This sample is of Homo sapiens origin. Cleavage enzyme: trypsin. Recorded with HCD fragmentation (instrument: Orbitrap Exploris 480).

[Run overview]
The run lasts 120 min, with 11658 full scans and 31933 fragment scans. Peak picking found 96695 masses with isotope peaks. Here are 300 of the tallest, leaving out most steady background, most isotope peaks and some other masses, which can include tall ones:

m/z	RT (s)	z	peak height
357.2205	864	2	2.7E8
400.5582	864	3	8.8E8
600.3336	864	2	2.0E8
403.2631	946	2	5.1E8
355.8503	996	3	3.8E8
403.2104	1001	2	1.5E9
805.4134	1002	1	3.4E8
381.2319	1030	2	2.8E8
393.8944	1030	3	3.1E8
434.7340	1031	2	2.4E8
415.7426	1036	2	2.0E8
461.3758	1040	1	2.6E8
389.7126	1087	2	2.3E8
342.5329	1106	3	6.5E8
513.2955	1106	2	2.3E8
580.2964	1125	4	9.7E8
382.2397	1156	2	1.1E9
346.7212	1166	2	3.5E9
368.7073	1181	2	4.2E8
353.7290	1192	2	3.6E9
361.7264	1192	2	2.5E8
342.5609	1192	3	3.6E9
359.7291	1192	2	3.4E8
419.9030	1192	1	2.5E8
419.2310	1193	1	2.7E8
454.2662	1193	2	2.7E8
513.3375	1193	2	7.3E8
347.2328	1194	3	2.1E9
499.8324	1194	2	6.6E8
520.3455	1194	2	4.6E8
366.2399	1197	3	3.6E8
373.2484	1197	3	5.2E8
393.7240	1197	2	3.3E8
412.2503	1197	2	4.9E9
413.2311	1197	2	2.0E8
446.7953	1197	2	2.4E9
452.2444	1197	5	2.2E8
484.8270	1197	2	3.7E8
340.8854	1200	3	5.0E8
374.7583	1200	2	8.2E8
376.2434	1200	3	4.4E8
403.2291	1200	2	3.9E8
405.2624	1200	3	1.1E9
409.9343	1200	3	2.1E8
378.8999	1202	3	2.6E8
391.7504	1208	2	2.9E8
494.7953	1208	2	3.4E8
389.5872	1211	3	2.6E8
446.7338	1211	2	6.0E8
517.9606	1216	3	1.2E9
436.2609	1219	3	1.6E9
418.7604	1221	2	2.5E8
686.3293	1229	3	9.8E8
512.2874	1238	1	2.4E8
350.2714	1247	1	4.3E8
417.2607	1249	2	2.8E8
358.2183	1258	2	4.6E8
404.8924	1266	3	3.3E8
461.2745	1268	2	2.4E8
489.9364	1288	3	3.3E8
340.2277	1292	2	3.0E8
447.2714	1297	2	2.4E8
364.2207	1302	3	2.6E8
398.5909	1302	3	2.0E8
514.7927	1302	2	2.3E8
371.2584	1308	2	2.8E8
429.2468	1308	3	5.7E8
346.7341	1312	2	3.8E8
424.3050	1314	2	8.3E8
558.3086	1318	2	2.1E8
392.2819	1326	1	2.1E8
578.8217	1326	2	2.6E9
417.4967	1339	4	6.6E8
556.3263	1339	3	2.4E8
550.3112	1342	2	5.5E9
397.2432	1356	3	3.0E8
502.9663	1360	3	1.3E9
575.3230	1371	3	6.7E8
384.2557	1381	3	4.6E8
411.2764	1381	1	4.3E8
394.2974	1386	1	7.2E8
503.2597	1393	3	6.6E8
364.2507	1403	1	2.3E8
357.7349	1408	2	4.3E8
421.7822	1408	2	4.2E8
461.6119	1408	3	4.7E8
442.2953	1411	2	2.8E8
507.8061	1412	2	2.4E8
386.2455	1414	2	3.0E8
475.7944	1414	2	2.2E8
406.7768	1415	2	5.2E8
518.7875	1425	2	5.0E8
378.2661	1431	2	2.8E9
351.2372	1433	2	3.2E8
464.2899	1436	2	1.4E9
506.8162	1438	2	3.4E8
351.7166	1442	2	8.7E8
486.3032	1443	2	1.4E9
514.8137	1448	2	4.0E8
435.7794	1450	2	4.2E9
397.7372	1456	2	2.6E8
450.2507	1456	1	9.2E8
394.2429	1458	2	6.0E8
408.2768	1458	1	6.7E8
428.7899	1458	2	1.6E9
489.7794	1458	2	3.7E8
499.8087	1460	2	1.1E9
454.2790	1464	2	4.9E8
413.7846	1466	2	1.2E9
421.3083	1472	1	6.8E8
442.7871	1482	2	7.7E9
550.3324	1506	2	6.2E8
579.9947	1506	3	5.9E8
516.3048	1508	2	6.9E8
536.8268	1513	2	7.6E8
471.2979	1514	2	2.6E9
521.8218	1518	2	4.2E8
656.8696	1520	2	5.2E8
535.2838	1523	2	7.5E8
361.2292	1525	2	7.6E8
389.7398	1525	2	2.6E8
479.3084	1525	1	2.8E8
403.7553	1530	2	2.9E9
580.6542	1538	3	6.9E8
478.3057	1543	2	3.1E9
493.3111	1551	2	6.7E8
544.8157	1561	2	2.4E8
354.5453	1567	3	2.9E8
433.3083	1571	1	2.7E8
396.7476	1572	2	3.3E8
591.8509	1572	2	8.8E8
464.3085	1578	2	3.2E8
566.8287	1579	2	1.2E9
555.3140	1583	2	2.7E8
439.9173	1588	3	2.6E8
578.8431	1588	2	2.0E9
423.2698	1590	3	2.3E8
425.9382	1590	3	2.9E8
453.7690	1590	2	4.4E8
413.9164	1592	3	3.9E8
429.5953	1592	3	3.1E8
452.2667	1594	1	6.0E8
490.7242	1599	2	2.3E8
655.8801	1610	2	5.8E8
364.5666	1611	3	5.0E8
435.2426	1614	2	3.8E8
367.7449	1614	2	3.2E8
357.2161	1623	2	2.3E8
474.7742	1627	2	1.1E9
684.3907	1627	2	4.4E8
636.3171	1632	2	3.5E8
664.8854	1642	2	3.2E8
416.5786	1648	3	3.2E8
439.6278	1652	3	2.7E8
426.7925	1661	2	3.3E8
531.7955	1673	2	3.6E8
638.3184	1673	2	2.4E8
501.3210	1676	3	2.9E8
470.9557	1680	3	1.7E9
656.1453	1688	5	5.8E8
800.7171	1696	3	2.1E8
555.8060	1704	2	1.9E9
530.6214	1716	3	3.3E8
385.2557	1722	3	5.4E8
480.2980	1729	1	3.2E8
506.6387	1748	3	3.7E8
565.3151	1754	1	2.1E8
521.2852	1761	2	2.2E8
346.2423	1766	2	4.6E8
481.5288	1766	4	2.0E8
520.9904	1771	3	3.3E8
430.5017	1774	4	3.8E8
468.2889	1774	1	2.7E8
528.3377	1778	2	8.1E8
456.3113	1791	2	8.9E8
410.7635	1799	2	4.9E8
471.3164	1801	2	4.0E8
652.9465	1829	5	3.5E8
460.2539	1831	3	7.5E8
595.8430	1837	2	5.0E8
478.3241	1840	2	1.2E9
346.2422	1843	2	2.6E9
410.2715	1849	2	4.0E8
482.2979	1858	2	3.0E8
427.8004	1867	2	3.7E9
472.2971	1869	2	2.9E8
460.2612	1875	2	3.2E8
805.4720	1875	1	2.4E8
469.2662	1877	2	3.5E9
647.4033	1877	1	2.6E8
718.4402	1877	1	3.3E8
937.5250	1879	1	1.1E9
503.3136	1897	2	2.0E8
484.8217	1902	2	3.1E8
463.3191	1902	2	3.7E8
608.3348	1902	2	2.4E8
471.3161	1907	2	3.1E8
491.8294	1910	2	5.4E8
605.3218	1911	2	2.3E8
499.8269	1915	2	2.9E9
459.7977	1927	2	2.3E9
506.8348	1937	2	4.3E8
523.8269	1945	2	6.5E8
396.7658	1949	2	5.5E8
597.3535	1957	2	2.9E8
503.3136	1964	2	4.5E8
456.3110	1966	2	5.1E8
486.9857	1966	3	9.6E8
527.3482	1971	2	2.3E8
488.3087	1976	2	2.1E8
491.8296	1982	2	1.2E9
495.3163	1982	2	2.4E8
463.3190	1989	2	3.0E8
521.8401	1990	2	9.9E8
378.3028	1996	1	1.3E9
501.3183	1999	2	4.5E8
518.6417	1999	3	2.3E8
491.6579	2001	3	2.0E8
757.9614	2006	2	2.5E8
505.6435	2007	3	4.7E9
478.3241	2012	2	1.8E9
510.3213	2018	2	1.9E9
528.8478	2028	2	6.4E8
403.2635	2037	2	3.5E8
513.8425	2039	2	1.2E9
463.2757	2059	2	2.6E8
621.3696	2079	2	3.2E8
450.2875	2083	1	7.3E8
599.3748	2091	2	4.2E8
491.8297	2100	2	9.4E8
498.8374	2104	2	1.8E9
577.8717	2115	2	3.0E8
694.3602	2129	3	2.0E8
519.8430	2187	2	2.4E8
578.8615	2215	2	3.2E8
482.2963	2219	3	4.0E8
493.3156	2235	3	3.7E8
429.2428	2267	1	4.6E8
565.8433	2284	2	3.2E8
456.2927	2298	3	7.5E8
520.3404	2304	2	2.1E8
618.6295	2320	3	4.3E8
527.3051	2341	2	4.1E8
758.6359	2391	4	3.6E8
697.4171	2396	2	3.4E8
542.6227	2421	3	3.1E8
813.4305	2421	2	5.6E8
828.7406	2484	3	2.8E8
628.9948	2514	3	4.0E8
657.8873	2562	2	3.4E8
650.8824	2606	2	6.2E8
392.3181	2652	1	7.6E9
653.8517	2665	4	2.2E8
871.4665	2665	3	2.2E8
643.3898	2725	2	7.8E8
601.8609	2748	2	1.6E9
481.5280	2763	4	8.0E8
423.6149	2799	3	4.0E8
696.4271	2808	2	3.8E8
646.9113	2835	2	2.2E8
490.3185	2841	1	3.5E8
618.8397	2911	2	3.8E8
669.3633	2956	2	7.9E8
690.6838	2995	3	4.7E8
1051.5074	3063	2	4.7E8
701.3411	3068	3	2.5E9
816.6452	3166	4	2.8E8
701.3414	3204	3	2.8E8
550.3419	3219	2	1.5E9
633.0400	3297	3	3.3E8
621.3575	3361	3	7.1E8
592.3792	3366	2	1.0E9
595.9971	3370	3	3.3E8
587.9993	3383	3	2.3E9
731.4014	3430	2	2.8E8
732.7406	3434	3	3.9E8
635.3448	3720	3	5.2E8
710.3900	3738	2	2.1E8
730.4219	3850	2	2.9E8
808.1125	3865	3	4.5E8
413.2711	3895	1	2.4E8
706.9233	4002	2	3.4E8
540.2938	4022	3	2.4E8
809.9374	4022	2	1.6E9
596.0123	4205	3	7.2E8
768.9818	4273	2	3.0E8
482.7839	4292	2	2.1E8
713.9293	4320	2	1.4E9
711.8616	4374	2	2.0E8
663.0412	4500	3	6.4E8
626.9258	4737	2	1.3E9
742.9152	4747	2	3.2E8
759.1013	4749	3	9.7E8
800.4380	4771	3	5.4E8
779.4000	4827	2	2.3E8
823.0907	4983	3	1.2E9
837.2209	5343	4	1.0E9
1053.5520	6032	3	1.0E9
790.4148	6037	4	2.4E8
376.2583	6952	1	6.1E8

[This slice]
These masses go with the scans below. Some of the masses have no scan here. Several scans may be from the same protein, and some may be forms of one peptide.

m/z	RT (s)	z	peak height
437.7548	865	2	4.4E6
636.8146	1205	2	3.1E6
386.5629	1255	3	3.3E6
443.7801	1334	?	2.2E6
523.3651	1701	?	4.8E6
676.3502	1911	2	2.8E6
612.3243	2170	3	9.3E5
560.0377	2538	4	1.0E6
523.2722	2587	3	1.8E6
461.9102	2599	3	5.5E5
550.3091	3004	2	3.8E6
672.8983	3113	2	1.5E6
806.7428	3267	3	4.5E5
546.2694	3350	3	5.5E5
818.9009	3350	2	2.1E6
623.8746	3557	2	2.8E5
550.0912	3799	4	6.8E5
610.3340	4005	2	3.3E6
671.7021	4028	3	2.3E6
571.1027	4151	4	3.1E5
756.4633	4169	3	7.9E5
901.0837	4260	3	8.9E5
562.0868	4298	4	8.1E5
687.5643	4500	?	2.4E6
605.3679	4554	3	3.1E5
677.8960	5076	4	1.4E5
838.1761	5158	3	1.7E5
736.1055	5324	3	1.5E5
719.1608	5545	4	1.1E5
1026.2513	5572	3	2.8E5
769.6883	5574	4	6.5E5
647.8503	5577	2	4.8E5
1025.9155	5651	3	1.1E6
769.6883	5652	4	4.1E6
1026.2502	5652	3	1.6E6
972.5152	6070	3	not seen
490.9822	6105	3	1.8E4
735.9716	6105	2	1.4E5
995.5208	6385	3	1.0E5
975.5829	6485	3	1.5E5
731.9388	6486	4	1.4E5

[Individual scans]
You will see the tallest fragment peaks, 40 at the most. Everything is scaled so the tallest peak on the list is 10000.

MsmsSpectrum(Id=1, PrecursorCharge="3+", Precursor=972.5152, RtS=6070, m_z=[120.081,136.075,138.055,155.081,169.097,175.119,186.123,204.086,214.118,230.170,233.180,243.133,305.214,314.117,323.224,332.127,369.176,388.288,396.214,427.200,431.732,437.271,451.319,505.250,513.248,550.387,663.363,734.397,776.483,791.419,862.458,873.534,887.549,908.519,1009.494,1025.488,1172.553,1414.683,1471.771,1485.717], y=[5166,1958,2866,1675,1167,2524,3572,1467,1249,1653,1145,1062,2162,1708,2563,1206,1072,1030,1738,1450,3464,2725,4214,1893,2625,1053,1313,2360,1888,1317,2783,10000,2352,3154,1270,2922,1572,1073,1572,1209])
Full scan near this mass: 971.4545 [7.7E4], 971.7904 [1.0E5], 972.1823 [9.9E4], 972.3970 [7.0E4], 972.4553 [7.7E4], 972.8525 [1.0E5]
Candidate: (+304.21)-GTEAAGAM(+31.99)FLEAIPM(+15.99)SIPPEVK(+304.21)
Assignment confidence: 0.75
Runners-up: (+304.21)-GTEAAGAM(+31.99)FLEAIP(+15.99)MSIPPEVK(+304.21) (prob. 0.15)
The peaks do not settle the modification site.
Source protein: Alpha-1-antitrypsin (SERPINA1, P01009)
Annotation for the leading candidate: 451.319: y1 +K(+304.21), 550.387: y2 +V, 776.483: y4 +PE, 873.534: y5 +P, 437.271: y5 2+, 663.363: b4, 734.397: b5 +A, 791.419: b6 +G, 862.458: b7 +A, 1025.488: b8 +M(+31.99), 1172.553: b9 +F, 1414.683: b11 +LE, 1485.717: b12 +A, 243.133: internal LE, 314.117: internal PM(+15.99)S-H2O, 332.127: internal PM(+15.99)S, 120.081: imm(F), 305.214: cleaved tag

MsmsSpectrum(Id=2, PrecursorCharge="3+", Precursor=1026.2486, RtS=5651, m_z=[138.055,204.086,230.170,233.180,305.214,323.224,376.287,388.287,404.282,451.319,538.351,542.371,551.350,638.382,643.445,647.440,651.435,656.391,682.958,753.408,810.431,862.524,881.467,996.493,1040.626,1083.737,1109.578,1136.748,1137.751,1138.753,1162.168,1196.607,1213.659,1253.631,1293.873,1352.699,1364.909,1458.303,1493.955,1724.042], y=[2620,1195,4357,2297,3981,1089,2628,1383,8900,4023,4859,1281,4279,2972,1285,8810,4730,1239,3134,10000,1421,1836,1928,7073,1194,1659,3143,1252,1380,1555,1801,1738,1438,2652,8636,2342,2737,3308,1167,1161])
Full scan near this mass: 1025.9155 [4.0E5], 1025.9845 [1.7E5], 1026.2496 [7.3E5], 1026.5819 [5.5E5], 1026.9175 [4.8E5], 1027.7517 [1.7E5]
Candidate: (+304.21)-VFSN(+0.98)GADLSGVTEEAPLK(+304.21)LSK(+304.21) with an M+1 precursor
Assignment confidence: 0.90
Source protein: Alpha-1-antitrypsin (SERPINA1, P01009)
Annotation: 451.319: y1 +K(+304.21), 538.351: y2 +S, 651.435: y3 +L, 1083.737: y4 +K(+304.21), 542.371: y4 2+, 1293.873: y6 +PL, 647.440: y6 2+, 1364.909: y7 +A, 682.958: y7 2+, 1493.955: y8 +E, 1724.042: y10 +TE, 862.524: y10 2+, 1040.626: y14 2+, 1162.168: y17 2+ +GAD, 404.282: b1 +(+304.21)-V, 551.350: b2 +F, 638.382: b3 +S, 753.408: b4 +N(+0.98), 810.431: b5 +G, 881.467: b6 +A, 996.493: b7 +D, 1109.578: b8 +L, 1196.607: b9 +S, 1253.631: b10 +G, 1352.699: b11 +V, 376.287: a1, 643.445: internal PLK(+304.21), 305.214: cleaved tag

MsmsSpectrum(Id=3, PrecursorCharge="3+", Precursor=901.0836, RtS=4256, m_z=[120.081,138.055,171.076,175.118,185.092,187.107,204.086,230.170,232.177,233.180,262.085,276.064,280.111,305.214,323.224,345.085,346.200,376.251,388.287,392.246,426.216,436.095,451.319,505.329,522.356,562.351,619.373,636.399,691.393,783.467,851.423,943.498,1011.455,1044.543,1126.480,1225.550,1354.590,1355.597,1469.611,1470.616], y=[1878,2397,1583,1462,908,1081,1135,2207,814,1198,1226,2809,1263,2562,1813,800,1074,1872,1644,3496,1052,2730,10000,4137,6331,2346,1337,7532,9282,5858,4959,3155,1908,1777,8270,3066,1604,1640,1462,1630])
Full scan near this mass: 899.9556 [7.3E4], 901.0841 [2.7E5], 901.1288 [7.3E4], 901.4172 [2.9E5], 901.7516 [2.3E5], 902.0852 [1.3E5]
Candidate: (+304.21)-SLGEC(+57.02)C(+57.02)DVEDSTTC(+57.02)FNAK(+304.21)
Assignment confidence: 0.99
Source protein: Vitamin D-binding protein (GC, P02774)
Annotation: 451.319: y1 +K(+304.21), 522.356: y2 +A, 636.399: y3 +N, 783.467: y4 +F, 943.498: y5 +C(+57.02), 1044.543: y6 +T, 392.246: b1 +(+304.21)-S, 505.329: b2 +L, 562.351: b3 +G, 691.393: b4 +E, 851.423: b5 +C(+57.02), 1011.455: b6 +C(+57.02), 1126.480: b7 +D, 1225.550: b8 +V, 1354.590: b9 +E, 1469.611: b10 +D, 619.373: y3-NH3, 262.085: internal TC(+57.02), 276.064: internal C(+57.02)D, 436.095: internal C(+57.02)C(+57.02)D, 120.081: imm(F), 305.214: cleaved tag, 1355.597: b9 iso1, 1470.616: b10 iso1

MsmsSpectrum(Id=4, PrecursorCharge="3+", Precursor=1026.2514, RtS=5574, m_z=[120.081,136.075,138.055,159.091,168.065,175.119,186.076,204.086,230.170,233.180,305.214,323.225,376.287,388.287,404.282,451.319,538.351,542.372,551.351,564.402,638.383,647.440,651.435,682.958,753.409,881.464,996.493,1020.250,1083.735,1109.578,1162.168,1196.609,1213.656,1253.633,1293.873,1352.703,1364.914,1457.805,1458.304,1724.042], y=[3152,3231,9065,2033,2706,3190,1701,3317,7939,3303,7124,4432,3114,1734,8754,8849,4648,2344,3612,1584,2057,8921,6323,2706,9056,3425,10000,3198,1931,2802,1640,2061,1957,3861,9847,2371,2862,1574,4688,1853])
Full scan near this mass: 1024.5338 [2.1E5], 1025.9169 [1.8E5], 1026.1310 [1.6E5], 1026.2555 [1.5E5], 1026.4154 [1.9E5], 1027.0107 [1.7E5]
Candidate: (+304.21)-VFSN(+0.98)GADLSGVTEEAPLK(+304.21)LSK(+304.21) with an M+1 precursor
Assignment confidence: 0.90
Source protein: Alpha-1-antitrypsin (SERPINA1, P01009)
Annotation: 451.319: y1 +K(+304.21), 538.351: y2 +S, 651.435: y3 +L, 1083.735: y4 +K(+304.21), 542.372: y4 2+, 1293.873: y6 +PL, 647.440: y6 2+, 1364.914: y7 +A, 682.958: y7 2+, 1724.042: y10 +TEE, 1162.168: y17 2+, 404.282: b1 +(+304.21)-V, 551.351: b2 +F, 638.383: b3 +S, 753.409: b4 +N(+0.98), 881.464: b6 +GA, 996.493: b7 +D, 1109.578: b8 +L, 1196.609: b9 +S, 1253.633: b10 +G, 1352.703: b11 +V, 376.287: a1, 1020.250: prec-NH3 3+, 120.081: imm(F), 305.214: cleaved tag

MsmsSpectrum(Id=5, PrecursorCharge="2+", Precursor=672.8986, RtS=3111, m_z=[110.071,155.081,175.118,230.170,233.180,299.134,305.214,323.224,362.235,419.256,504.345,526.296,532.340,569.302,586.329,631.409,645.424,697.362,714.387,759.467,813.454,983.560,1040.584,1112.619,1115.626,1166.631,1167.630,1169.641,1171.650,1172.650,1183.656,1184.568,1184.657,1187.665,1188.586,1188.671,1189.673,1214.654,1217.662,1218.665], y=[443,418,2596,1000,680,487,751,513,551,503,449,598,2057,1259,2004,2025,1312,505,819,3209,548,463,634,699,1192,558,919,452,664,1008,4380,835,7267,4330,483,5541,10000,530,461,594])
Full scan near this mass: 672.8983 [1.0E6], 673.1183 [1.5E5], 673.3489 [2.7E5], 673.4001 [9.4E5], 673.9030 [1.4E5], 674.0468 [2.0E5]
Candidate: (+304.21)-GGLVQPGGSLR
Assignment confidence: 0.99
Source protein: Immunoglobulin heavy variable 3-7 (IGHV3-7, P01780) (or a close relative)
Annotation: 175.118: y1 +R, 586.329: y6, 714.387: y7 +Q, 813.454: y8 +V, 983.560: y10 +GL, 362.235: b1 +(+304.21)-G, 419.256: b2 +G, 532.340: b3 +L, 631.409: b4 +V, 759.467: b5 +Q, 569.302: y6-NH3, 697.362: y7-NH3, 504.345: a3, 299.134: internal PGGS, 305.214: cleaved tag

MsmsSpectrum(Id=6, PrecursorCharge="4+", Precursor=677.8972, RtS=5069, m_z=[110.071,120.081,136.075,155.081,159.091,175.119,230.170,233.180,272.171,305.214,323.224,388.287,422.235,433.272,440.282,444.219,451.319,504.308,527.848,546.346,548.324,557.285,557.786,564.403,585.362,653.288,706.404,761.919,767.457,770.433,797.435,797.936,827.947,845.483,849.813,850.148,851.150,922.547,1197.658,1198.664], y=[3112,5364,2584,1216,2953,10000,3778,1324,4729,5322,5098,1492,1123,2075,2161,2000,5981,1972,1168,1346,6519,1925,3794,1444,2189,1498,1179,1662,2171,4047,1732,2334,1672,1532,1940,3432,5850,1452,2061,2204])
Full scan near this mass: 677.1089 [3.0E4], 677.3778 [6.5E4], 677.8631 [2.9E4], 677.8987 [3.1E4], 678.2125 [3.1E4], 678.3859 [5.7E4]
Candidate: (+304.21)-K(+304.21)GFLDQASGSAVLLLRPGDR
Assignment confidence: 0.90
Source protein: Collagen alpha-1(VIII) chain (COL8A1, P27658)
Annotation: 175.119: y1 +R, 444.219: y4 +PGD, 706.404: y14 2+, 770.433: y15 2+ +Q, 827.947: y16 2+ +D, 527.848: b4 2+, 585.362: b5 2+ +D, 845.483: b19 3+, 922.547: y8-NH3, 761.919: y15-NH3 2+, 120.081: imm(F), 305.214: cleaved tag

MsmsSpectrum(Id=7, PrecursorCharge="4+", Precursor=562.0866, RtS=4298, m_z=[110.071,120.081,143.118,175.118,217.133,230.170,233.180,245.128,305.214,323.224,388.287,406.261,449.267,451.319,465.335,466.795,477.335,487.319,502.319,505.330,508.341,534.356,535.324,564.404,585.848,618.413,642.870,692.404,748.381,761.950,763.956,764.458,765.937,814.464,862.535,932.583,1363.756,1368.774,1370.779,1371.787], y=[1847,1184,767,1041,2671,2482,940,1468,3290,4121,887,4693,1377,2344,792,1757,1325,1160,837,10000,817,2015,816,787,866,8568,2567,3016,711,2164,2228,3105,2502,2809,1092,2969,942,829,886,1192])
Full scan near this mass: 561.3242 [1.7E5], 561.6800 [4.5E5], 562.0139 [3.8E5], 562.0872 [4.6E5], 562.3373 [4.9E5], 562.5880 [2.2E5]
Candidate: (+304.21)-TVLPFVNTHPDK(+304.21)LR
Assignment confidence: 0.99
Source protein: Integrin beta-2 (ITGB2, P05107)
Annotation: 175.118: y1 +R, 932.583: y5, 466.795: y5 2+, 535.324: y6 2+ +H, 585.848: y7 2+ +T, 642.870: y8 2+ +N, 692.404: y9 2+ +V, 765.937: y10 2+ +F, 814.464: y11 2+ +P, 406.261: b1 +(+304.21)-T, 505.330: b2 +V, 618.413: b3 +L, 862.535: b5 +PF, 487.319: b2-H2O, 477.335: a2, 217.133: internal PF-CO, 245.128: internal PF, 110.071: imm(H), 120.081: imm(F), 305.214: cleaved tag

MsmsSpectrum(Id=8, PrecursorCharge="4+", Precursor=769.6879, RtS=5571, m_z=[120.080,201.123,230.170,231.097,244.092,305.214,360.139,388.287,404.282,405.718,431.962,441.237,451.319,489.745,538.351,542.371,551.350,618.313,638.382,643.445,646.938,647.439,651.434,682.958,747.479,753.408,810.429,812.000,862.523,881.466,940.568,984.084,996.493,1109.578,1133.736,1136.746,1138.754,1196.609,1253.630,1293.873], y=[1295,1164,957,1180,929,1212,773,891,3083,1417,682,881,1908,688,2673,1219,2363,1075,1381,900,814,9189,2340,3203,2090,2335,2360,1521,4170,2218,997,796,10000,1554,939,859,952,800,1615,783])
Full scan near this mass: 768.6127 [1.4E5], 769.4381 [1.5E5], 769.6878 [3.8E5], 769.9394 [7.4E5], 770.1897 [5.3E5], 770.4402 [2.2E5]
Candidate: (+304.21)-VFSN(+0.98)GADLSGVTEEAPLK(+304.21)LSK(+304.21)
Assignment confidence: 0.99
Source protein: Alpha-1-antitrypsin (SERPINA1, P01009)
Annotation: 451.319: y1 +K(+304.21), 538.351: y2 +S, 651.434: y3 +L, 542.371: y4 2+ +K(+304.21), 1293.873: y6 +PL, 647.439: y6 2+, 431.962: y6 3+, 682.958: y7 2+ +A, 747.479: y8 2+ +E, 812.000: y9 2+ +E, 862.523: y10 2+ +T, 940.568: y12 2+ +GV, 984.084: y13 2+ +S, 404.282: b1 +(+304.21)-V, 551.350: b2 +F, 638.382: b3 +S, 753.408: b4 +N(+0.98), 810.429: b5 +G, 881.466: b6 +A, 996.493: b7 +D, 1109.578: b8 +L, 1196.609: b9 +S, 1253.630: b10 +G, 201.123: internal LS, 231.097: internal TE, 244.092: internal N(+0.98)GA, 360.139: internal TEE, 643.445: internal PLK(+304.21), 120.080: imm(F), 305.214: cleaved tag

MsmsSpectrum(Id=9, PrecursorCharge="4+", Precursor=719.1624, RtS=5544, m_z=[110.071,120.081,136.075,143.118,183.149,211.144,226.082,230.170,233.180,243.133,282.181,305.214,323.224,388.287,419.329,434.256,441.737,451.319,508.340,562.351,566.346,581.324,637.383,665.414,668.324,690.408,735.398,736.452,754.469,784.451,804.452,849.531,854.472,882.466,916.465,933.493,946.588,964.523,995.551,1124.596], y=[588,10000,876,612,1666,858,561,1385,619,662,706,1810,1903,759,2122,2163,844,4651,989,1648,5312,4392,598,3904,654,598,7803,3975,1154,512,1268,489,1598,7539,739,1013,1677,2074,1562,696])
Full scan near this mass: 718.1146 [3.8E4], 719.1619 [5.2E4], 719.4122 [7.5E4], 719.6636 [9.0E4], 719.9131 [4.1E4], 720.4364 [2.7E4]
Candidate: unknown

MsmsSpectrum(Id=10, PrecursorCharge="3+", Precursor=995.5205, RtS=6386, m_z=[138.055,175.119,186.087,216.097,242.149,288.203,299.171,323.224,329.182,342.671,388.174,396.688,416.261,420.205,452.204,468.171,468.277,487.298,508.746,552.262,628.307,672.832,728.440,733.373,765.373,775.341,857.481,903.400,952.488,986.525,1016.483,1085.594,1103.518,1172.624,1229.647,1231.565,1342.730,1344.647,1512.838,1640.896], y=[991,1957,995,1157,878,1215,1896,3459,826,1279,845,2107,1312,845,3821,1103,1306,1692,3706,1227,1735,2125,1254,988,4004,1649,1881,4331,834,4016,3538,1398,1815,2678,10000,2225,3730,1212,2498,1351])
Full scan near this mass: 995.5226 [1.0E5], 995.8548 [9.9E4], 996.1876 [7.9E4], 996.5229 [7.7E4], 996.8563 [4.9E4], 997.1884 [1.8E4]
Candidate: (+304.21)-YC(+57.02)M(+15.99)QLSQIQGLIGSVEEQLAQLR
Assignment confidence: 0.99
Source protein: Keratin, type I cytoskeletal 16 (KRT16, P08779) (or a close relative), a common contaminant
Annotation: 175.119: y1 +R, 288.203: y2 +L, 416.261: y3 +Q, 487.298: y4 +A, 728.440: y6 +QL, 857.481: y7 +E, 986.525: y8 +E, 1085.594: y9 +V, 1172.624: y10 +S, 1229.647: y11 +G, 1342.730: y12 +I, 1512.838: y14 +GL, 1640.896: y15 +Q, 468.277: b1 +(+304.21)-Y, 628.307: b2 +C(+57.02), 775.341: b3 +M(+15.99), 903.400: b4 +Q, 1016.483: b5 +L, 1103.518: b6 +S, 1231.565: b7 +Q, 1344.647: b8 +I, 952.488: b5-CH4SO, 186.087: internal QG, 216.097: internal SQ, 242.149: internal QL, 299.171: internal IQG, 329.182: internal QLS

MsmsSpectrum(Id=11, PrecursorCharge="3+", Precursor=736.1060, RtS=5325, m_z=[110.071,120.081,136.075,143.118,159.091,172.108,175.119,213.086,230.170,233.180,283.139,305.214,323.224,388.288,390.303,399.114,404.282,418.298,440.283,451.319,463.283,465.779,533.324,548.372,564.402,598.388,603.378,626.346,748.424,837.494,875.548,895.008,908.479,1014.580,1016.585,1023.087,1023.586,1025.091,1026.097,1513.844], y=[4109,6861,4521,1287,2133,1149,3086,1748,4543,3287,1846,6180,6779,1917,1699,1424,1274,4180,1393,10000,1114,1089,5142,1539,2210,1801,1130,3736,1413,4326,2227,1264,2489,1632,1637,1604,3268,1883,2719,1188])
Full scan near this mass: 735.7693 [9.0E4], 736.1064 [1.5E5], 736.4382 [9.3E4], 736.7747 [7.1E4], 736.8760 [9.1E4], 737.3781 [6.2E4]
Candidate: no reliable match

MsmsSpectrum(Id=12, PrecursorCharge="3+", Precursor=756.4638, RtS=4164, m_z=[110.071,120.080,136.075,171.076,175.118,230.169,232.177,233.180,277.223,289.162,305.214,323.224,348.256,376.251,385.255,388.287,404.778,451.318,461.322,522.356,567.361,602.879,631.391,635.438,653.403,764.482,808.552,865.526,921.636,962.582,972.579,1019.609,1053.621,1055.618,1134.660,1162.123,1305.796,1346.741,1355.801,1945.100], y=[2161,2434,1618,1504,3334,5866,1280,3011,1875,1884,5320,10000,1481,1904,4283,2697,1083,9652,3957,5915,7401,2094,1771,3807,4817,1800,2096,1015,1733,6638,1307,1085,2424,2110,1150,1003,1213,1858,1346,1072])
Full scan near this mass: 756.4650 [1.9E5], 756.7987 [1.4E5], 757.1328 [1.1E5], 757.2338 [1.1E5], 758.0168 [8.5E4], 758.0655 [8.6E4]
Candidate: (+304.21)-AK(+304.21)LPDATPTELAK(+304.21)
Assignment confidence: 0.99
Source protein: Vitamin D-binding protein (GC, P02774)
Annotation: 451.318: y1 +K(+304.21), 522.356: y2 +A, 635.438: y3 +L, 764.482: y4 +E, 865.526: y5 +T, 962.582: y6 +P, 1134.660: y8 +AT, 1346.741: y10 +PD, 376.251: b1 +(+304.21)-A, 808.552: b2 +K(+304.21), 404.778: b2 2+, 921.636: b3 +L, 461.322: b3 2+, 567.361: b5 2+ +PD, 602.879: b6 2+ +A, 1305.796: b7 +T, 653.403: b7 2+, 348.256: a1, 305.214: cleaved tag

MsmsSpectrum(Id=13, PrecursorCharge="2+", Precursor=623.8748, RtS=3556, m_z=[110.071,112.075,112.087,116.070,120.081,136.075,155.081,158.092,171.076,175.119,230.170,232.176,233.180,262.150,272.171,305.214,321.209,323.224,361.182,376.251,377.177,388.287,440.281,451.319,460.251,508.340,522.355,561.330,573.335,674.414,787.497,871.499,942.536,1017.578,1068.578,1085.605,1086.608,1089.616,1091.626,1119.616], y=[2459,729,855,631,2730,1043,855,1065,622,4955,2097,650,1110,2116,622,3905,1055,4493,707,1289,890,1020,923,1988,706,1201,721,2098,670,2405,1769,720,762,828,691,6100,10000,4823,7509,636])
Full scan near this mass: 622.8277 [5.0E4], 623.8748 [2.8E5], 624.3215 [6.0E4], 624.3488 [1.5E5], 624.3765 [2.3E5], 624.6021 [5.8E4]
Candidate: (+304.21)-AANILVGER
Assignment confidence: 0.99
Source protein: Tyrosine-protein kinase Fgr (FGR, P09769)
Annotation: 175.119: y1 +R, 361.182: y3 +GE, 460.251: y4 +V, 573.335: y5 +L, 871.499: y8 +ANI, 376.251: b1 +(+304.21)-A, 561.330: b3 +AN, 674.414: b4 +I, 787.497: b5 +L, 158.092: y1-NH3, 112.087: imm(R-NH3), 305.214: cleaved tag

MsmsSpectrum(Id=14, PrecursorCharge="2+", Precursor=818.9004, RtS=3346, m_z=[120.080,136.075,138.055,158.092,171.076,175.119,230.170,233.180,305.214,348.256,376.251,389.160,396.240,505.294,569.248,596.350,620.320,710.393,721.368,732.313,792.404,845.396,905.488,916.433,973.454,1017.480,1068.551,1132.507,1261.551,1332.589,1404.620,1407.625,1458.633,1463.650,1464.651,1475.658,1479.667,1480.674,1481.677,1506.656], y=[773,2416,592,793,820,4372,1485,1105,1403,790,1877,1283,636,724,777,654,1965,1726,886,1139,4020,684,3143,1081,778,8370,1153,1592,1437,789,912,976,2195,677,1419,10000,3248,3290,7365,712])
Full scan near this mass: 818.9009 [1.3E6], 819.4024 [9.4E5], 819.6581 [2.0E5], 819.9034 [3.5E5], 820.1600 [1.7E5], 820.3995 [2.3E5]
Candidate: (+304.21)-AEDTAIYYC(+57.02)AR
Assignment confidence: 0.99
Annotation: 175.119: y1 +R, 569.248: y4 +YC(+57.02)A, 732.313: y5 +Y, 845.396: y6 +I, 916.433: y7 +A, 1017.480: y8 +T, 1132.507: y9 +D, 1261.551: y10 +E, 376.251: b1 +(+304.21)-A, 505.294: b2 +E, 620.320: b3 +D, 721.368: b4 +T, 792.404: b5 +A, 905.488: b6 +I, 1068.551: b7 +Y, 158.092: y1-NH3, 389.160: y3-NH3, 348.256: a1, 136.075: imm(Y), 305.214: cleaved tag

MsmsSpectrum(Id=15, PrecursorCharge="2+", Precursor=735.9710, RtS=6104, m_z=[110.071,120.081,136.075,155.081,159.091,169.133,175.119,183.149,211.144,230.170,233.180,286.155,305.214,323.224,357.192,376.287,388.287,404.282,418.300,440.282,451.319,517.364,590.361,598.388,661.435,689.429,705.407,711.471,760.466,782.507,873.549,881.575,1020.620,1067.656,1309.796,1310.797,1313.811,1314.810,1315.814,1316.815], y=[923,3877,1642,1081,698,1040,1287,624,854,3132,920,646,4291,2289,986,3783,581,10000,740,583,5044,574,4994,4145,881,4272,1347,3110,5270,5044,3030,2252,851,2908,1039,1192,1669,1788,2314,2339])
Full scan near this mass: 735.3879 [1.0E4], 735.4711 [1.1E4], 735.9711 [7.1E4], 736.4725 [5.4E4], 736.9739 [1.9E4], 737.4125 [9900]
Candidate: (+304.21)-VWVALFK(+304.21)
Assignment confidence: 0.99
Source protein: Collagen alpha-1(VIII) chain (COL8A1, P27658)
Annotation: 451.319: y1 +K(+304.21), 598.388: y2 +F, 711.471: y3 +L, 782.507: y4 +A, 881.575: y5 +V, 1067.656: y6 +W, 404.282: b1 +(+304.21)-V, 590.361: b2 +W, 689.429: b3 +V, 760.466: b4 +A, 873.549: b5 +L, 1020.620: b6 +F, 376.287: a1, 661.435: a3, 286.155: internal WV, 357.192: internal WVA, 120.081: imm(F), 159.091: imm(W), 305.214: cleaved tag

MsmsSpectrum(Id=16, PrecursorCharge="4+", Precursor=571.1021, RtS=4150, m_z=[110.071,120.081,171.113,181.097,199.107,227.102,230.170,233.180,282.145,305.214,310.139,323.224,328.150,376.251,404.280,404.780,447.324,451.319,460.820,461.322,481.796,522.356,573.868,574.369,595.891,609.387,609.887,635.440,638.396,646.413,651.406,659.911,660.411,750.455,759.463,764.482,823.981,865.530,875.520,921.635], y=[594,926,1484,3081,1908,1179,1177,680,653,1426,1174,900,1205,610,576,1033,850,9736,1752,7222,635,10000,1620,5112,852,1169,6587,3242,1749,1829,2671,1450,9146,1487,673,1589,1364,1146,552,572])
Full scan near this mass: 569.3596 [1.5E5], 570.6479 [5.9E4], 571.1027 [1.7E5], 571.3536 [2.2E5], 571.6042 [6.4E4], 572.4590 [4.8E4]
Candidate: not identified

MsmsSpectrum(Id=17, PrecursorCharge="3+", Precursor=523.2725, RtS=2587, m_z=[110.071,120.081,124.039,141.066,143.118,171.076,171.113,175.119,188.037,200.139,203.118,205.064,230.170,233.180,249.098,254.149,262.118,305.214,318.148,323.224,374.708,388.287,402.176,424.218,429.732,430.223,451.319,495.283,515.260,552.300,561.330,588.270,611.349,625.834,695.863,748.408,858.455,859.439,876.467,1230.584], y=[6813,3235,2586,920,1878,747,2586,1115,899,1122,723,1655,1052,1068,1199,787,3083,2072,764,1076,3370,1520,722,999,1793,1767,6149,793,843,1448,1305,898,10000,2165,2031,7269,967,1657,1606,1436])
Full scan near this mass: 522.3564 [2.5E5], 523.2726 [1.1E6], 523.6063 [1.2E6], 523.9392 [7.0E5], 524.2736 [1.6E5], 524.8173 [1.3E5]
Candidate: LGM(+15.99)FNIQHC(+57.02)K(+304.21)
Assignment confidence: 0.99
Source protein: Alpha-1-antitrypsin (SERPINA1, P01009)
Annotation: 451.319: y1 +K(+304.21), 611.349: y2 +C(+57.02), 748.408: y3 +H, 374.708: y3 2+, 876.467: y4 +Q, 495.283: y5 2+ +I, 552.300: y6 2+ +N, 625.834: y7 2+ +F, 171.113: b2 +LG, 318.148: b3 +M(+15.99), 858.455: y4-H2O, 859.439: y4-NH3, 430.223: y4-NH3 2+, 254.149: b3-CH4SO, 515.260: b5-CH4SO, 143.118: a2, 205.064: internal GM(+15.99), 262.118: internal FN, 110.071: imm(H), 120.081: imm(F), 305.214: cleaved tag

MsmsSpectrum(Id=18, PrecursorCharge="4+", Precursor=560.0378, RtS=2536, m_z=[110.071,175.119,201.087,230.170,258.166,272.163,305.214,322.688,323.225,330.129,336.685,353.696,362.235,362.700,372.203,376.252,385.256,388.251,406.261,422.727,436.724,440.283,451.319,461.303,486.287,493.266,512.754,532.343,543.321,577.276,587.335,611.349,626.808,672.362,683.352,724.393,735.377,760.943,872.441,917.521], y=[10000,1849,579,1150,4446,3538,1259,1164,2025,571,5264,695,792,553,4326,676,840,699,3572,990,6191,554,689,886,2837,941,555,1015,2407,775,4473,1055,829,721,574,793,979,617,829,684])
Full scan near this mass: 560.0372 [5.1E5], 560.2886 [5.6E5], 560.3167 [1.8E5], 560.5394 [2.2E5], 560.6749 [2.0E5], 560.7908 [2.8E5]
Candidate: not identified

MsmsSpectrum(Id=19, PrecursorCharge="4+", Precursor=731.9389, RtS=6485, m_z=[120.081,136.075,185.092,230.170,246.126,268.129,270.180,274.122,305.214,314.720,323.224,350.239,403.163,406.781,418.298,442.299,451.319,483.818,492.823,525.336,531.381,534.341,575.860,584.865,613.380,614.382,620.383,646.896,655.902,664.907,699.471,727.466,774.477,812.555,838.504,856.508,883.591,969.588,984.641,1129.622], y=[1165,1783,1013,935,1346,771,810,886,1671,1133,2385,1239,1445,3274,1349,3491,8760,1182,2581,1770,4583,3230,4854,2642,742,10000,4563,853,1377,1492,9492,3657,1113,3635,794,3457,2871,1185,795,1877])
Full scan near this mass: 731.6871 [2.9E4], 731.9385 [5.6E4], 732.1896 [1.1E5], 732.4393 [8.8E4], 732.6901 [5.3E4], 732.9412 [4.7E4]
Candidate: (+304.21)-IIPAIATTTAAVVGLVC(+57.02)LELYK(+304.21)
Assignment confidence: 0.99
Source protein: Ubiquitin-like modifier-activating enzyme 1 (UBA1, P22314)
Annotation: 451.319: y1 +K(+304.21), 614.382: y2 +Y, 727.466: y3 +L, 856.508: y4 +E, 969.588: y5 +L, 1129.622: y6 +C(+57.02), 418.298: b1 +(+304.21)-I, 531.381: b2 +I, 699.471: b4 +PA, 812.555: b5 +I, 883.591: b6 +A, 984.641: b7 +T, 838.504: y4-H2O, 246.126: internal C(+57.02)L-CO, 270.180: internal AVV, 274.122: internal C(+57.02)L, 403.163: internal C(+57.02)LE, 136.075: imm(Y), 305.214: cleaved tag

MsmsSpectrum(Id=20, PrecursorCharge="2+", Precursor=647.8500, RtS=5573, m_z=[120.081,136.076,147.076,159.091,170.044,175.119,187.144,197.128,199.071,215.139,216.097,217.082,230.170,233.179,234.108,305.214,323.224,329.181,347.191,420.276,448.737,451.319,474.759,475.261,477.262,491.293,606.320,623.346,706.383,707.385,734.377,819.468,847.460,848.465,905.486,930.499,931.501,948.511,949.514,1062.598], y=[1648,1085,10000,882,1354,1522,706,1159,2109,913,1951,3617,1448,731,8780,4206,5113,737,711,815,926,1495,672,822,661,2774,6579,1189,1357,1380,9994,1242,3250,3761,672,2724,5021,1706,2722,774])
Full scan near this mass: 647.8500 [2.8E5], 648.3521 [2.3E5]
Candidate: (+304.21)-WDQLTLSQ
Assignment confidence: 0.99
Source protein: Metalloproteinase inhibitor 3 (TIMP3, P35625)
Annotation: 147.076: y1 +Q, 234.108: y2 +S, 347.191: y3 +L, 491.293: b1 +(+304.21)-W, 606.320: b2 +D, 734.377: b3 +Q, 847.460: b4 +L, 948.511: b5 +T, 216.097: y2-H2O, 217.082: y2-NH3, 329.181: y3-H2O, 930.499: b5-H2O, 706.383: a3, 819.468: a4, 187.144: internal LT-CO, 197.128: internal LT-H2O, 215.139: internal LT, 159.091: imm(W), 305.214: cleaved tag

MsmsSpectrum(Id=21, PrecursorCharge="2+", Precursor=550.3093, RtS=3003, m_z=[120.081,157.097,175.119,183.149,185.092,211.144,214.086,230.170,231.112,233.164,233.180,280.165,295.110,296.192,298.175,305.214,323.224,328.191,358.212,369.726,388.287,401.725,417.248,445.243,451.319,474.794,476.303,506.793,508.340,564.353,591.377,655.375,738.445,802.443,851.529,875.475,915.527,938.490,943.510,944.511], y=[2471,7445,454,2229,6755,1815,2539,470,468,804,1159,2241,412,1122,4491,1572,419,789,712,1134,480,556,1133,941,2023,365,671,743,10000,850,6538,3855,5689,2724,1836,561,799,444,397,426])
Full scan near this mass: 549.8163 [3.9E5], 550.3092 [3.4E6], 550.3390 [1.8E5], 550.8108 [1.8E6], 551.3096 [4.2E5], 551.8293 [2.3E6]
Candidate: SPLFM(+15.99)GK(+304.21)
Assignment confidence: 0.99
Source protein: Alpha-1-antitrypsin (SERPINA1, P01009)
Annotation: 451.319: y1 +K(+304.21), 508.340: y2 +G, 655.375: y3 +M(+15.99), 802.443: y4 +F, 401.725: y4 2+, 915.527: y5 +L, 506.793: y6 2+ +P, 185.092: b2 +SP, 298.175: b3 +L, 445.243: b4 +F, 591.377: y3-CH4SO, 738.445: y4-CH4SO, 369.726: y4-CH4SO 2+, 851.529: y5-CH4SO, 474.794: y6-CH4SO 2+, 280.165: b3-H2O, 157.097: a2, 417.248: a4, 183.149: internal PL-CO, 211.144: internal PL, 295.110: internal FM(+15.99), 358.212: internal PLF, 120.081: imm(F), 305.214: cleaved tag

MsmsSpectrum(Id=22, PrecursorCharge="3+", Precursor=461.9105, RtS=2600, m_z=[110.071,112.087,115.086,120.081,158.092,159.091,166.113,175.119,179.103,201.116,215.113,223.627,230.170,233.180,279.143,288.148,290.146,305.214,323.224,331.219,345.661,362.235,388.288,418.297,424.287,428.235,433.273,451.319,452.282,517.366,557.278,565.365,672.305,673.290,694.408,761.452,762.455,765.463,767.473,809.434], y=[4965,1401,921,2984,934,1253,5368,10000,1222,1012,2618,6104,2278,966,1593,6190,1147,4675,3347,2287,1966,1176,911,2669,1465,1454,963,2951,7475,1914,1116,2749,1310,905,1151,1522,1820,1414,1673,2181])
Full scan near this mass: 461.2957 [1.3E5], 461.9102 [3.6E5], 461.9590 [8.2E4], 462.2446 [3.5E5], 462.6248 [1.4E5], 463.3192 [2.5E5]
Candidate: (+304.21)-FLEN(+0.98)EDRR
Assignment confidence: 0.99
Source protein: Alpha-1-antitrypsin (SERPINA1, P01009)
Annotation: 175.119: y1 +R, 331.219: y2 +R, 166.113: y2 2+, 223.627: y3 2+ +D, 288.148: y4 2+ +E, 345.661: y5 2+ +N(+0.98), 452.282: b1 +(+304.21)-F, 565.365: b2 +L, 694.408: b3 +E, 809.434: b4 +N(+0.98), 158.092: y1-NH3, 428.235: y3-H2O, 215.113: y3-NH3 2+, 557.278: y4-H2O, 279.143: y4-H2O 2+, 672.305: y5-H2O, 673.290: y5-NH3, 424.287: a1, 112.087: imm(R-NH3), 120.081: imm(F), 305.214: cleaved tag

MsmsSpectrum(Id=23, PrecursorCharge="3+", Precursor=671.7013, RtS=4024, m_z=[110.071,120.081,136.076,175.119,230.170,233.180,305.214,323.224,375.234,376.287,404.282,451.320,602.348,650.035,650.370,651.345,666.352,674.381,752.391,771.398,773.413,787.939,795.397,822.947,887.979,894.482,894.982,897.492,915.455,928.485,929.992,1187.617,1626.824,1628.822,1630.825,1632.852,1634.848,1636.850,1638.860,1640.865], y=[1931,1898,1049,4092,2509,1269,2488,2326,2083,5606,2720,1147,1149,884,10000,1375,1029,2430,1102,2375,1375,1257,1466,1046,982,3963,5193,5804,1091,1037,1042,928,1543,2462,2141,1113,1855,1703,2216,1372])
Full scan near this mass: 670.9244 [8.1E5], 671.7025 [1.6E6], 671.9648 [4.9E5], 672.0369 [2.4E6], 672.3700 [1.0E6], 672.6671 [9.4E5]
Candidate: (+304.21)-VM(+15.99)DK(+304.21)YTFELSR
Assignment confidence: 0.99
Source protein: Vitamin D-binding protein (GC, P02774)
Annotation: 175.119: y1 +R, 375.234: y3 +LS, 651.345: y5 +FE, 752.391: y6 +T, 915.455: y7 +Y, 674.381: y8 2+ +K(+304.21), 404.282: b1 +(+304.21)-V, 1638.860: b8, 602.348: b3-CH4SO, 376.287: a1, 650.370: prec-CH4SO 3+, 120.081: imm(F), 136.076: imm(Y), 305.214: cleaved tag

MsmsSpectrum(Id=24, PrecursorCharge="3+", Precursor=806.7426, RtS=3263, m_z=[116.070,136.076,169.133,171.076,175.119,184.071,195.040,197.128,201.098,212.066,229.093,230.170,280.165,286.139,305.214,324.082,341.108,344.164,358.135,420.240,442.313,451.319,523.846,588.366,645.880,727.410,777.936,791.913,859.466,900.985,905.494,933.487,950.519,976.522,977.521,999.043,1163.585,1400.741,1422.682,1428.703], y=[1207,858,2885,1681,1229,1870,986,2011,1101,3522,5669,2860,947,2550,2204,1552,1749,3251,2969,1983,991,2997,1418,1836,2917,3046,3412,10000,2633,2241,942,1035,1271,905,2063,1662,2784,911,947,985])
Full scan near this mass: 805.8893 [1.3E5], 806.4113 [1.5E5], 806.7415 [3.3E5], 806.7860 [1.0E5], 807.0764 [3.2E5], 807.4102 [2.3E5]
Candidate: NNEPVM(+15.99)YTYDEYK(+304.21)K(+304.21)
Assignment confidence: 0.60
Runners-up: NNEP(+15.99)VMYTYDEYK(+304.21)K(+304.21) (prob. 0.40)
The peaks do not settle the modification site.
Source protein: Collagen alpha-1(VIII) chain (COL8A1, P27658)
Annotation for the leading candidate: 451.319: y1 +K(+304.21), 442.313: y2 2+ +K(+304.21), 523.846: y3 2+ +Y, 588.366: y4 2+ +E, 645.880: y5 2+ +D, 727.410: y6 2+ +Y, 777.936: y7 2+ +T, 859.466: y8 2+ +Y, 229.093: b2 +NN, 358.135: b3 +E, 212.066: b2-NH3, 341.108: b3-NH3, 201.098: a2, 344.164: internal PVM(+15.99), 136.076: imm(Y), 305.214: cleaved tag

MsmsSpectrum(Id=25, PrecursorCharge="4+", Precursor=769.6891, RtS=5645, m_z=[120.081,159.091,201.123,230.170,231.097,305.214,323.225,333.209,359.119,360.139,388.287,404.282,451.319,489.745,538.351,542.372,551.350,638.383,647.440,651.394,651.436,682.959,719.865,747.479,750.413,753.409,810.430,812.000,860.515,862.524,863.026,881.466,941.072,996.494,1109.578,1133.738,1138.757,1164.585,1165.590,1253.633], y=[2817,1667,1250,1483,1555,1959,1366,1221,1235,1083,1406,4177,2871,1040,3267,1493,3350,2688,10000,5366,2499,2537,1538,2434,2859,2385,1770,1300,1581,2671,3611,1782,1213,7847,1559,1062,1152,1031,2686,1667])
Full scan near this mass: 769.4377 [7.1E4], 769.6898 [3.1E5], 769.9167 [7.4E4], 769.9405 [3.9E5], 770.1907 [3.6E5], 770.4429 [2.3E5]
The same precursor as scan 8. The peaks in common include scan 8's y2, y3, y4 2+, y6 2+, y7 2+, y8 2+, y9 2+ and y10 2+.
Candidate: (+304.21)-VFSN(+0.98)GADLSGVTEEAPLK(+304.21)LSK(+304.21)
Assignment confidence: 0.99
Source protein: Alpha-1-antitrypsin (SERPINA1, P01009)
Annotation: 451.319: y1 +K(+304.21), 538.351: y2 +S, 651.436: y3 +L, 542.372: y4 2+ +K(+304.21), 647.440: y6 2+ +PL, 682.959: y7 2+ +A, 747.479: y8 2+ +E, 812.000: y9 2+ +E, 862.524: y10 2+ +T, 404.282: b1 +(+304.21)-V, 551.350: b2 +F, 638.383: b3 +S, 753.409: b4 +N(+0.98), 810.430: b5 +G, 881.466: b6 +A, 996.494: b7 +D, 1109.578: b8 +L, 1253.633: b10 +SG, 201.123: internal LS, 231.097: internal TE, 359.119: internal N(+0.98)GAD, 360.139: internal TEE, 120.081: imm(F), 305.214: cleaved tag, 863.026: y10 2+ iso1

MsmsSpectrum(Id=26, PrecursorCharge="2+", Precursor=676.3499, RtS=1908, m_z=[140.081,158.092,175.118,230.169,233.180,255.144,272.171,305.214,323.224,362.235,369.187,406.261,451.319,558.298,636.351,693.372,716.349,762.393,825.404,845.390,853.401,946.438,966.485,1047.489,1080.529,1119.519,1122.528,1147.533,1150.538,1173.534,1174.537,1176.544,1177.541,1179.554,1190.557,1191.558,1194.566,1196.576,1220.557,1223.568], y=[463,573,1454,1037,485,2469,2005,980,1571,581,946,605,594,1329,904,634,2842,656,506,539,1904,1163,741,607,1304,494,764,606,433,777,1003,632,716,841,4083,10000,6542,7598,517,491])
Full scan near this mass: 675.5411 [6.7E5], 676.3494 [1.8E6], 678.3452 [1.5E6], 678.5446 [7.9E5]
Candidate: (+304.21)-TTEGC(+57.02)LNPR
Assignment confidence: 0.99
Source protein: Integrin beta-2 (ITGB2, P05107)
Annotation: 175.118: y1 +R, 272.171: y2 +P, 716.349: y6, 845.390: y7 +E, 946.438: y8 +T, 406.261: b1 +(+304.21)-T, 636.351: b3 +TE, 693.372: b4 +G, 853.401: b5 +C(+57.02), 966.485: b6 +L, 1080.529: b7 +N, 158.092: y1-NH3, 255.144: y2-NH3, 369.187: y3-NH3, 825.404: a5, 305.214: cleaved tag

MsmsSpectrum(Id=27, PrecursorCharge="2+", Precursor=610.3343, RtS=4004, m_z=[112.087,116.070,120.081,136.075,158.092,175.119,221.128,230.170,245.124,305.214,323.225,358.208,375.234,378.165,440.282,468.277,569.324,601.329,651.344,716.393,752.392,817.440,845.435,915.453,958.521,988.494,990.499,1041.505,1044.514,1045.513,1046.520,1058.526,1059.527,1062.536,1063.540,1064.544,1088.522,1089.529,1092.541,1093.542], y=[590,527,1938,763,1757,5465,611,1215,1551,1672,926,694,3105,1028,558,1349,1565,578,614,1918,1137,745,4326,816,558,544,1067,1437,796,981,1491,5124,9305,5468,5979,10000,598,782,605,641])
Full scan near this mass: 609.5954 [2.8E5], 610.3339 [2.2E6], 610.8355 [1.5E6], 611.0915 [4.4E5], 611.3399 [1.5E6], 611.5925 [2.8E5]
Compared with scan 23, this peptide measures about 793.43 Da lighter. Shared peaks include that scan's y1, y3, y5 and y6. Shifted by that mass: scan 23's b8 to 845.435 (b4 here).
Candidate: (+304.21)-YTFELSR
Assignment confidence: 0.99
Source protein: Vitamin D-binding protein (GC, P02774)
Annotation: 175.119: y1 +R, 375.234: y3 +LS, 651.344: y5 +FE, 752.392: y6 +T, 468.277: b1 +(+304.21)-Y, 569.324: b2 +T, 716.393: b3 +F, 845.435: b4 +E, 958.521: b5 +L, 158.092: y1-NH3, 245.124: y2-NH3, 358.208: y3-NH3, 440.282: a1, 817.440: a4, 601.329: prec-H2O 2+, 378.165: internal TFE, 112.087: imm(R-NH3), 120.081: imm(F), 136.075: imm(Y), 305.214: cleaved tag

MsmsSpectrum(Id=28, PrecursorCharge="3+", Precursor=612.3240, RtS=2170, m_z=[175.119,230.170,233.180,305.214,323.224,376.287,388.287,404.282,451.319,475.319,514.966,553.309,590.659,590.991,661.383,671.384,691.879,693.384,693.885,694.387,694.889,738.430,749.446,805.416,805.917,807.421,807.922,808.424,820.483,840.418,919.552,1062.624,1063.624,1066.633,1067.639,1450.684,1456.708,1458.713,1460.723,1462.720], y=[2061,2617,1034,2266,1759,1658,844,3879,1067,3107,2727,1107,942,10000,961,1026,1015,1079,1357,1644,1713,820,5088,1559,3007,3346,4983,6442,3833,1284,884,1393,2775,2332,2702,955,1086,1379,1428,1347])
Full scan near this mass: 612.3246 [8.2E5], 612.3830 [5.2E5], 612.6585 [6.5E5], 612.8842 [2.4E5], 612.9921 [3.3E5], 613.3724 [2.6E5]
Candidate: unknown

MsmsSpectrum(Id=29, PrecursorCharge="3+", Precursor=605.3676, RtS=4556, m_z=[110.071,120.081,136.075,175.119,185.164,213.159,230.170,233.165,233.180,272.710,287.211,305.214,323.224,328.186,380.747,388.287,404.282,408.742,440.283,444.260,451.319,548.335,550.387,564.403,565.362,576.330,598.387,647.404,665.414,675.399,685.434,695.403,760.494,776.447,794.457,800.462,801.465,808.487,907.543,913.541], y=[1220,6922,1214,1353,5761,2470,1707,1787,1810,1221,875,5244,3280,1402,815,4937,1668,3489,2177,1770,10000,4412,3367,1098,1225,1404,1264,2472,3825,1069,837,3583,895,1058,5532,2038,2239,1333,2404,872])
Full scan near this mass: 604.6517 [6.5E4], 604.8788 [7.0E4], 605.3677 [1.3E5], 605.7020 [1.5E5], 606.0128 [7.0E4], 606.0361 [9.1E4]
Candidate: LVDK(+304.21)FLEDVK(+304.21)
Assignment confidence: 0.99
Source protein: Alpha-1-antitrypsin (SERPINA1, P01009)
Annotation: 451.319: y1 +K(+304.21), 550.387: y2 +V, 665.414: y3 +D, 794.457: y4 +E, 801.465: y8 2+, 213.159: b2 +LV, 328.186: b3 +D, 760.494: b4 +K(+304.21), 380.747: b4 2+, 647.404: y3-H2O, 776.447: y4-H2O, 185.164: a2, 907.543: prec 2+, 548.335: internal DK(+304.21), 695.403: internal DK(+304.21)F, 808.487: internal DK(+304.21)FL, 120.081: imm(F), 305.214: cleaved tag

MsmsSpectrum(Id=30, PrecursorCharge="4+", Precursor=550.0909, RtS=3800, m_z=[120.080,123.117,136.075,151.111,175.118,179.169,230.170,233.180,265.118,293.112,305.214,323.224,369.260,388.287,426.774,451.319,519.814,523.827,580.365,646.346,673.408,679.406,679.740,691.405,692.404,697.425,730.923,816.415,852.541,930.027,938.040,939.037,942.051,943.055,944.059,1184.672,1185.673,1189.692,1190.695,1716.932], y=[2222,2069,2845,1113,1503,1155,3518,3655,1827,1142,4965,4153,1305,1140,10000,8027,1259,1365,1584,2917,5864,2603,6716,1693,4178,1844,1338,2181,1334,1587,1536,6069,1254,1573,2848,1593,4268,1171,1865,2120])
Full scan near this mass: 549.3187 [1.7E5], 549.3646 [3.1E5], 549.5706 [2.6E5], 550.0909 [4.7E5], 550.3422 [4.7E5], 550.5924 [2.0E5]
Candidate: (+304.21)-K(+304.21)DFEK(+304.21)WK(+304.21)
Assignment confidence: 0.90
Source protein: Nebulin (NEB, P20929)
Annotation: 451.319: y1 +K(+304.21), 673.408: y5 2+, 730.923: y6 2+ +D, 369.260: b1 2+ +(+304.21)-K(+304.21), 852.541: b2 +D, 426.774: b2 2+, 120.080: imm(F), 305.214: cleaved tag

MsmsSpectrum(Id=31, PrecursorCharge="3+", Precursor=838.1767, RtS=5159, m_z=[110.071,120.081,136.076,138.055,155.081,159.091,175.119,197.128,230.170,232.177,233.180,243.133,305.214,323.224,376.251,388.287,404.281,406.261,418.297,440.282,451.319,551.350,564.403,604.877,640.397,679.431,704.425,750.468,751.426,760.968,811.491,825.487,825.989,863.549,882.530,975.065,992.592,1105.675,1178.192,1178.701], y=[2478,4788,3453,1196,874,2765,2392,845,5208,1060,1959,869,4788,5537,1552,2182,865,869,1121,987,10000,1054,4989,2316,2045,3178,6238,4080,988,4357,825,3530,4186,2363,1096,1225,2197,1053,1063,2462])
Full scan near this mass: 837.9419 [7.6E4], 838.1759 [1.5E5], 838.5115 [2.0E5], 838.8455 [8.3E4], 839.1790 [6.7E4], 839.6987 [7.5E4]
Candidate: (+304.21)-TK(+304.21)LQEAQLELADIK(+304.21)
Assignment confidence: 0.99
Source protein: Protein phosphatase 1 regulatory subunit 12B (PPP1R12B, O60237)
Annotation: 451.319: y1 +K(+304.21), 564.403: y2 +I, 679.431: y3 +D, 750.468: y4 +A, 863.549: y5 +L, 992.592: y6 +E, 1105.675: y7 +L, 406.261: b1 +(+304.21)-T, 604.877: b5 2+, 640.397: b6 2+ +A, 704.425: b7 2+ +Q, 760.968: b8 2+ +L, 825.487: b9 2+ +E, 975.065: b12 2+ +LAD, 243.133: internal LE, 305.214: cleaved tag, 825.989: b9 2+ iso1

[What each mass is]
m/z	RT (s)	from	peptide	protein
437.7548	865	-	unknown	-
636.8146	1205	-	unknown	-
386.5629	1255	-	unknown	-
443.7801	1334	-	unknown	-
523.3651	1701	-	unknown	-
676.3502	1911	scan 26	(+304.21)-TTEGC(+57.02)LNPR	ITGB2
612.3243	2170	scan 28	unknown	-
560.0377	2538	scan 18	unknown	-
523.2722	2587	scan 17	LGM(+15.99)FNIQHC(+57.02)K(+304.21)	SERPINA1
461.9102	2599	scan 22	(+304.21)-FLEN(+0.98)EDRR	SERPINA1
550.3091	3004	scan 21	SPLFM(+15.99)GK(+304.21)	SERPINA1
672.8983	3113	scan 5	(+304.21)-GGLVQPGGSLR	IGHV3-7 (or a close relative)
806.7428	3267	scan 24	NNEPVM(+15.99)YTYDEYK(+304.21)K(+304.21) (site uncertain)	COL8A1
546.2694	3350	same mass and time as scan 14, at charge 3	(+304.21)-AEDTAIYYC(+57.02)AR	-
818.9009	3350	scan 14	(+304.21)-AEDTAIYYC(+57.02)AR	-
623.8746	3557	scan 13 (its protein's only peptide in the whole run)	(+304.21)-AANILVGER	FGR (rests on one peptide)
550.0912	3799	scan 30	(+304.21)-K(+304.21)DFEK(+304.21)WK(+304.21)	NEB
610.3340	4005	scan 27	(+304.21)-YTFELSR	GC
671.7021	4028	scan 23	(+304.21)-VM(+15.99)DK(+304.21)YTFELSR	GC
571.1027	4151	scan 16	unknown	-
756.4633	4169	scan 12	(+304.21)-AK(+304.21)LPDATPTELAK(+304.21)	GC
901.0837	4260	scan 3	(+304.21)-SLGEC(+57.02)C(+57.02)DVEDSTTC(+57.02)FNAK(+304.21)	GC
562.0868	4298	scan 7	(+304.21)-TVLPFVNTHPDK(+304.21)LR	ITGB2
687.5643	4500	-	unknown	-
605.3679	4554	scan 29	LVDK(+304.21)FLEDVK(+304.21)	SERPINA1
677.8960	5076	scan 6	(+304.21)-K(+304.21)GFLDQASGSAVLLLRPGDR	COL8A1
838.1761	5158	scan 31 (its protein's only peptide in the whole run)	(+304.21)-TK(+304.21)LQEAQLELADIK(+304.21)	PPP1R12B (rests on one peptide)
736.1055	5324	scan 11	unknown	-
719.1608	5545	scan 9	unknown	-
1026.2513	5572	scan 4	(+304.21)-VFSN(+0.98)GADLSGVTEEAPLK(+304.21)LSK(+304.21) with an M+1 precursor	SERPINA1
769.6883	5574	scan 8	(+304.21)-VFSN(+0.98)GADLSGVTEEAPLK(+304.21)LSK(+304.21)	SERPINA1
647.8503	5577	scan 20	(+304.21)-WDQLTLSQ	TIMP3
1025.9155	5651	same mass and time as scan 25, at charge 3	(+304.21)-VFSN(+0.98)GADLSGVTEEAPLK(+304.21)LSK(+304.21)	SERPINA1
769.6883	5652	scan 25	(+304.21)-VFSN(+0.98)GADLSGVTEEAPLK(+304.21)LSK(+304.21)	SERPINA1
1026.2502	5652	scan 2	(+304.21)-VFSN(+0.98)GADLSGVTEEAPLK(+304.21)LSK(+304.21) with an M+1 precursor	SERPINA1
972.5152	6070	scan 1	(+304.21)-GTEAAGAM(+31.99)FLEAIPM(+15.99)SIPPEVK(+304.21) (site uncertain)	SERPINA1
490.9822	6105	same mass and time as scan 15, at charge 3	(+304.21)-VWVALFK(+304.21)	COL8A1
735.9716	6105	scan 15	(+304.21)-VWVALFK(+304.21)	COL8A1
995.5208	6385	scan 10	(+304.21)-YC(+57.02)M(+15.99)QLSQIQGLIGSVEEQLAQLR	KRT16 (or a close relative), a contaminant
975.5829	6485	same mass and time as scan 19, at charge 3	(+304.21)-IIPAIATTTAAVVGLVC(+57.02)LELYK(+304.21)	UBA1
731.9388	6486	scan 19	(+304.21)-IIPAIATTTAAVVGLVC(+57.02)LELYK(+304.21)	UBA1

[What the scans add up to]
- Scans 1, 2, 4, 8, 17, 21, 22, 25 and 29: 6 peptides of Alpha-1-antitrypsin (SERPINA1, P01009). These scans cover residues 150-159, 248-257, 299-306, 335-355, 368-389 and 405-411 of its 418 residues.
- Scans 3, 12, 23 and 27: 4 peptides of Vitamin D-binding protein (GC, P02774). These scans cover residues 342-352, 371-388 and 428-440 of its 474 residues.
- Scans 6, 15 and 24: 3 peptides of Collagen alpha-1(VIII) chain (COL8A1, P27658). These scans cover residues 674-713 of its 744 residues.
- Scans 7 and 26: 2 peptides of Integrin beta-2 (ITGB2, P05107). These scans cover residues 175-188 and 578-586 of its 769 residues.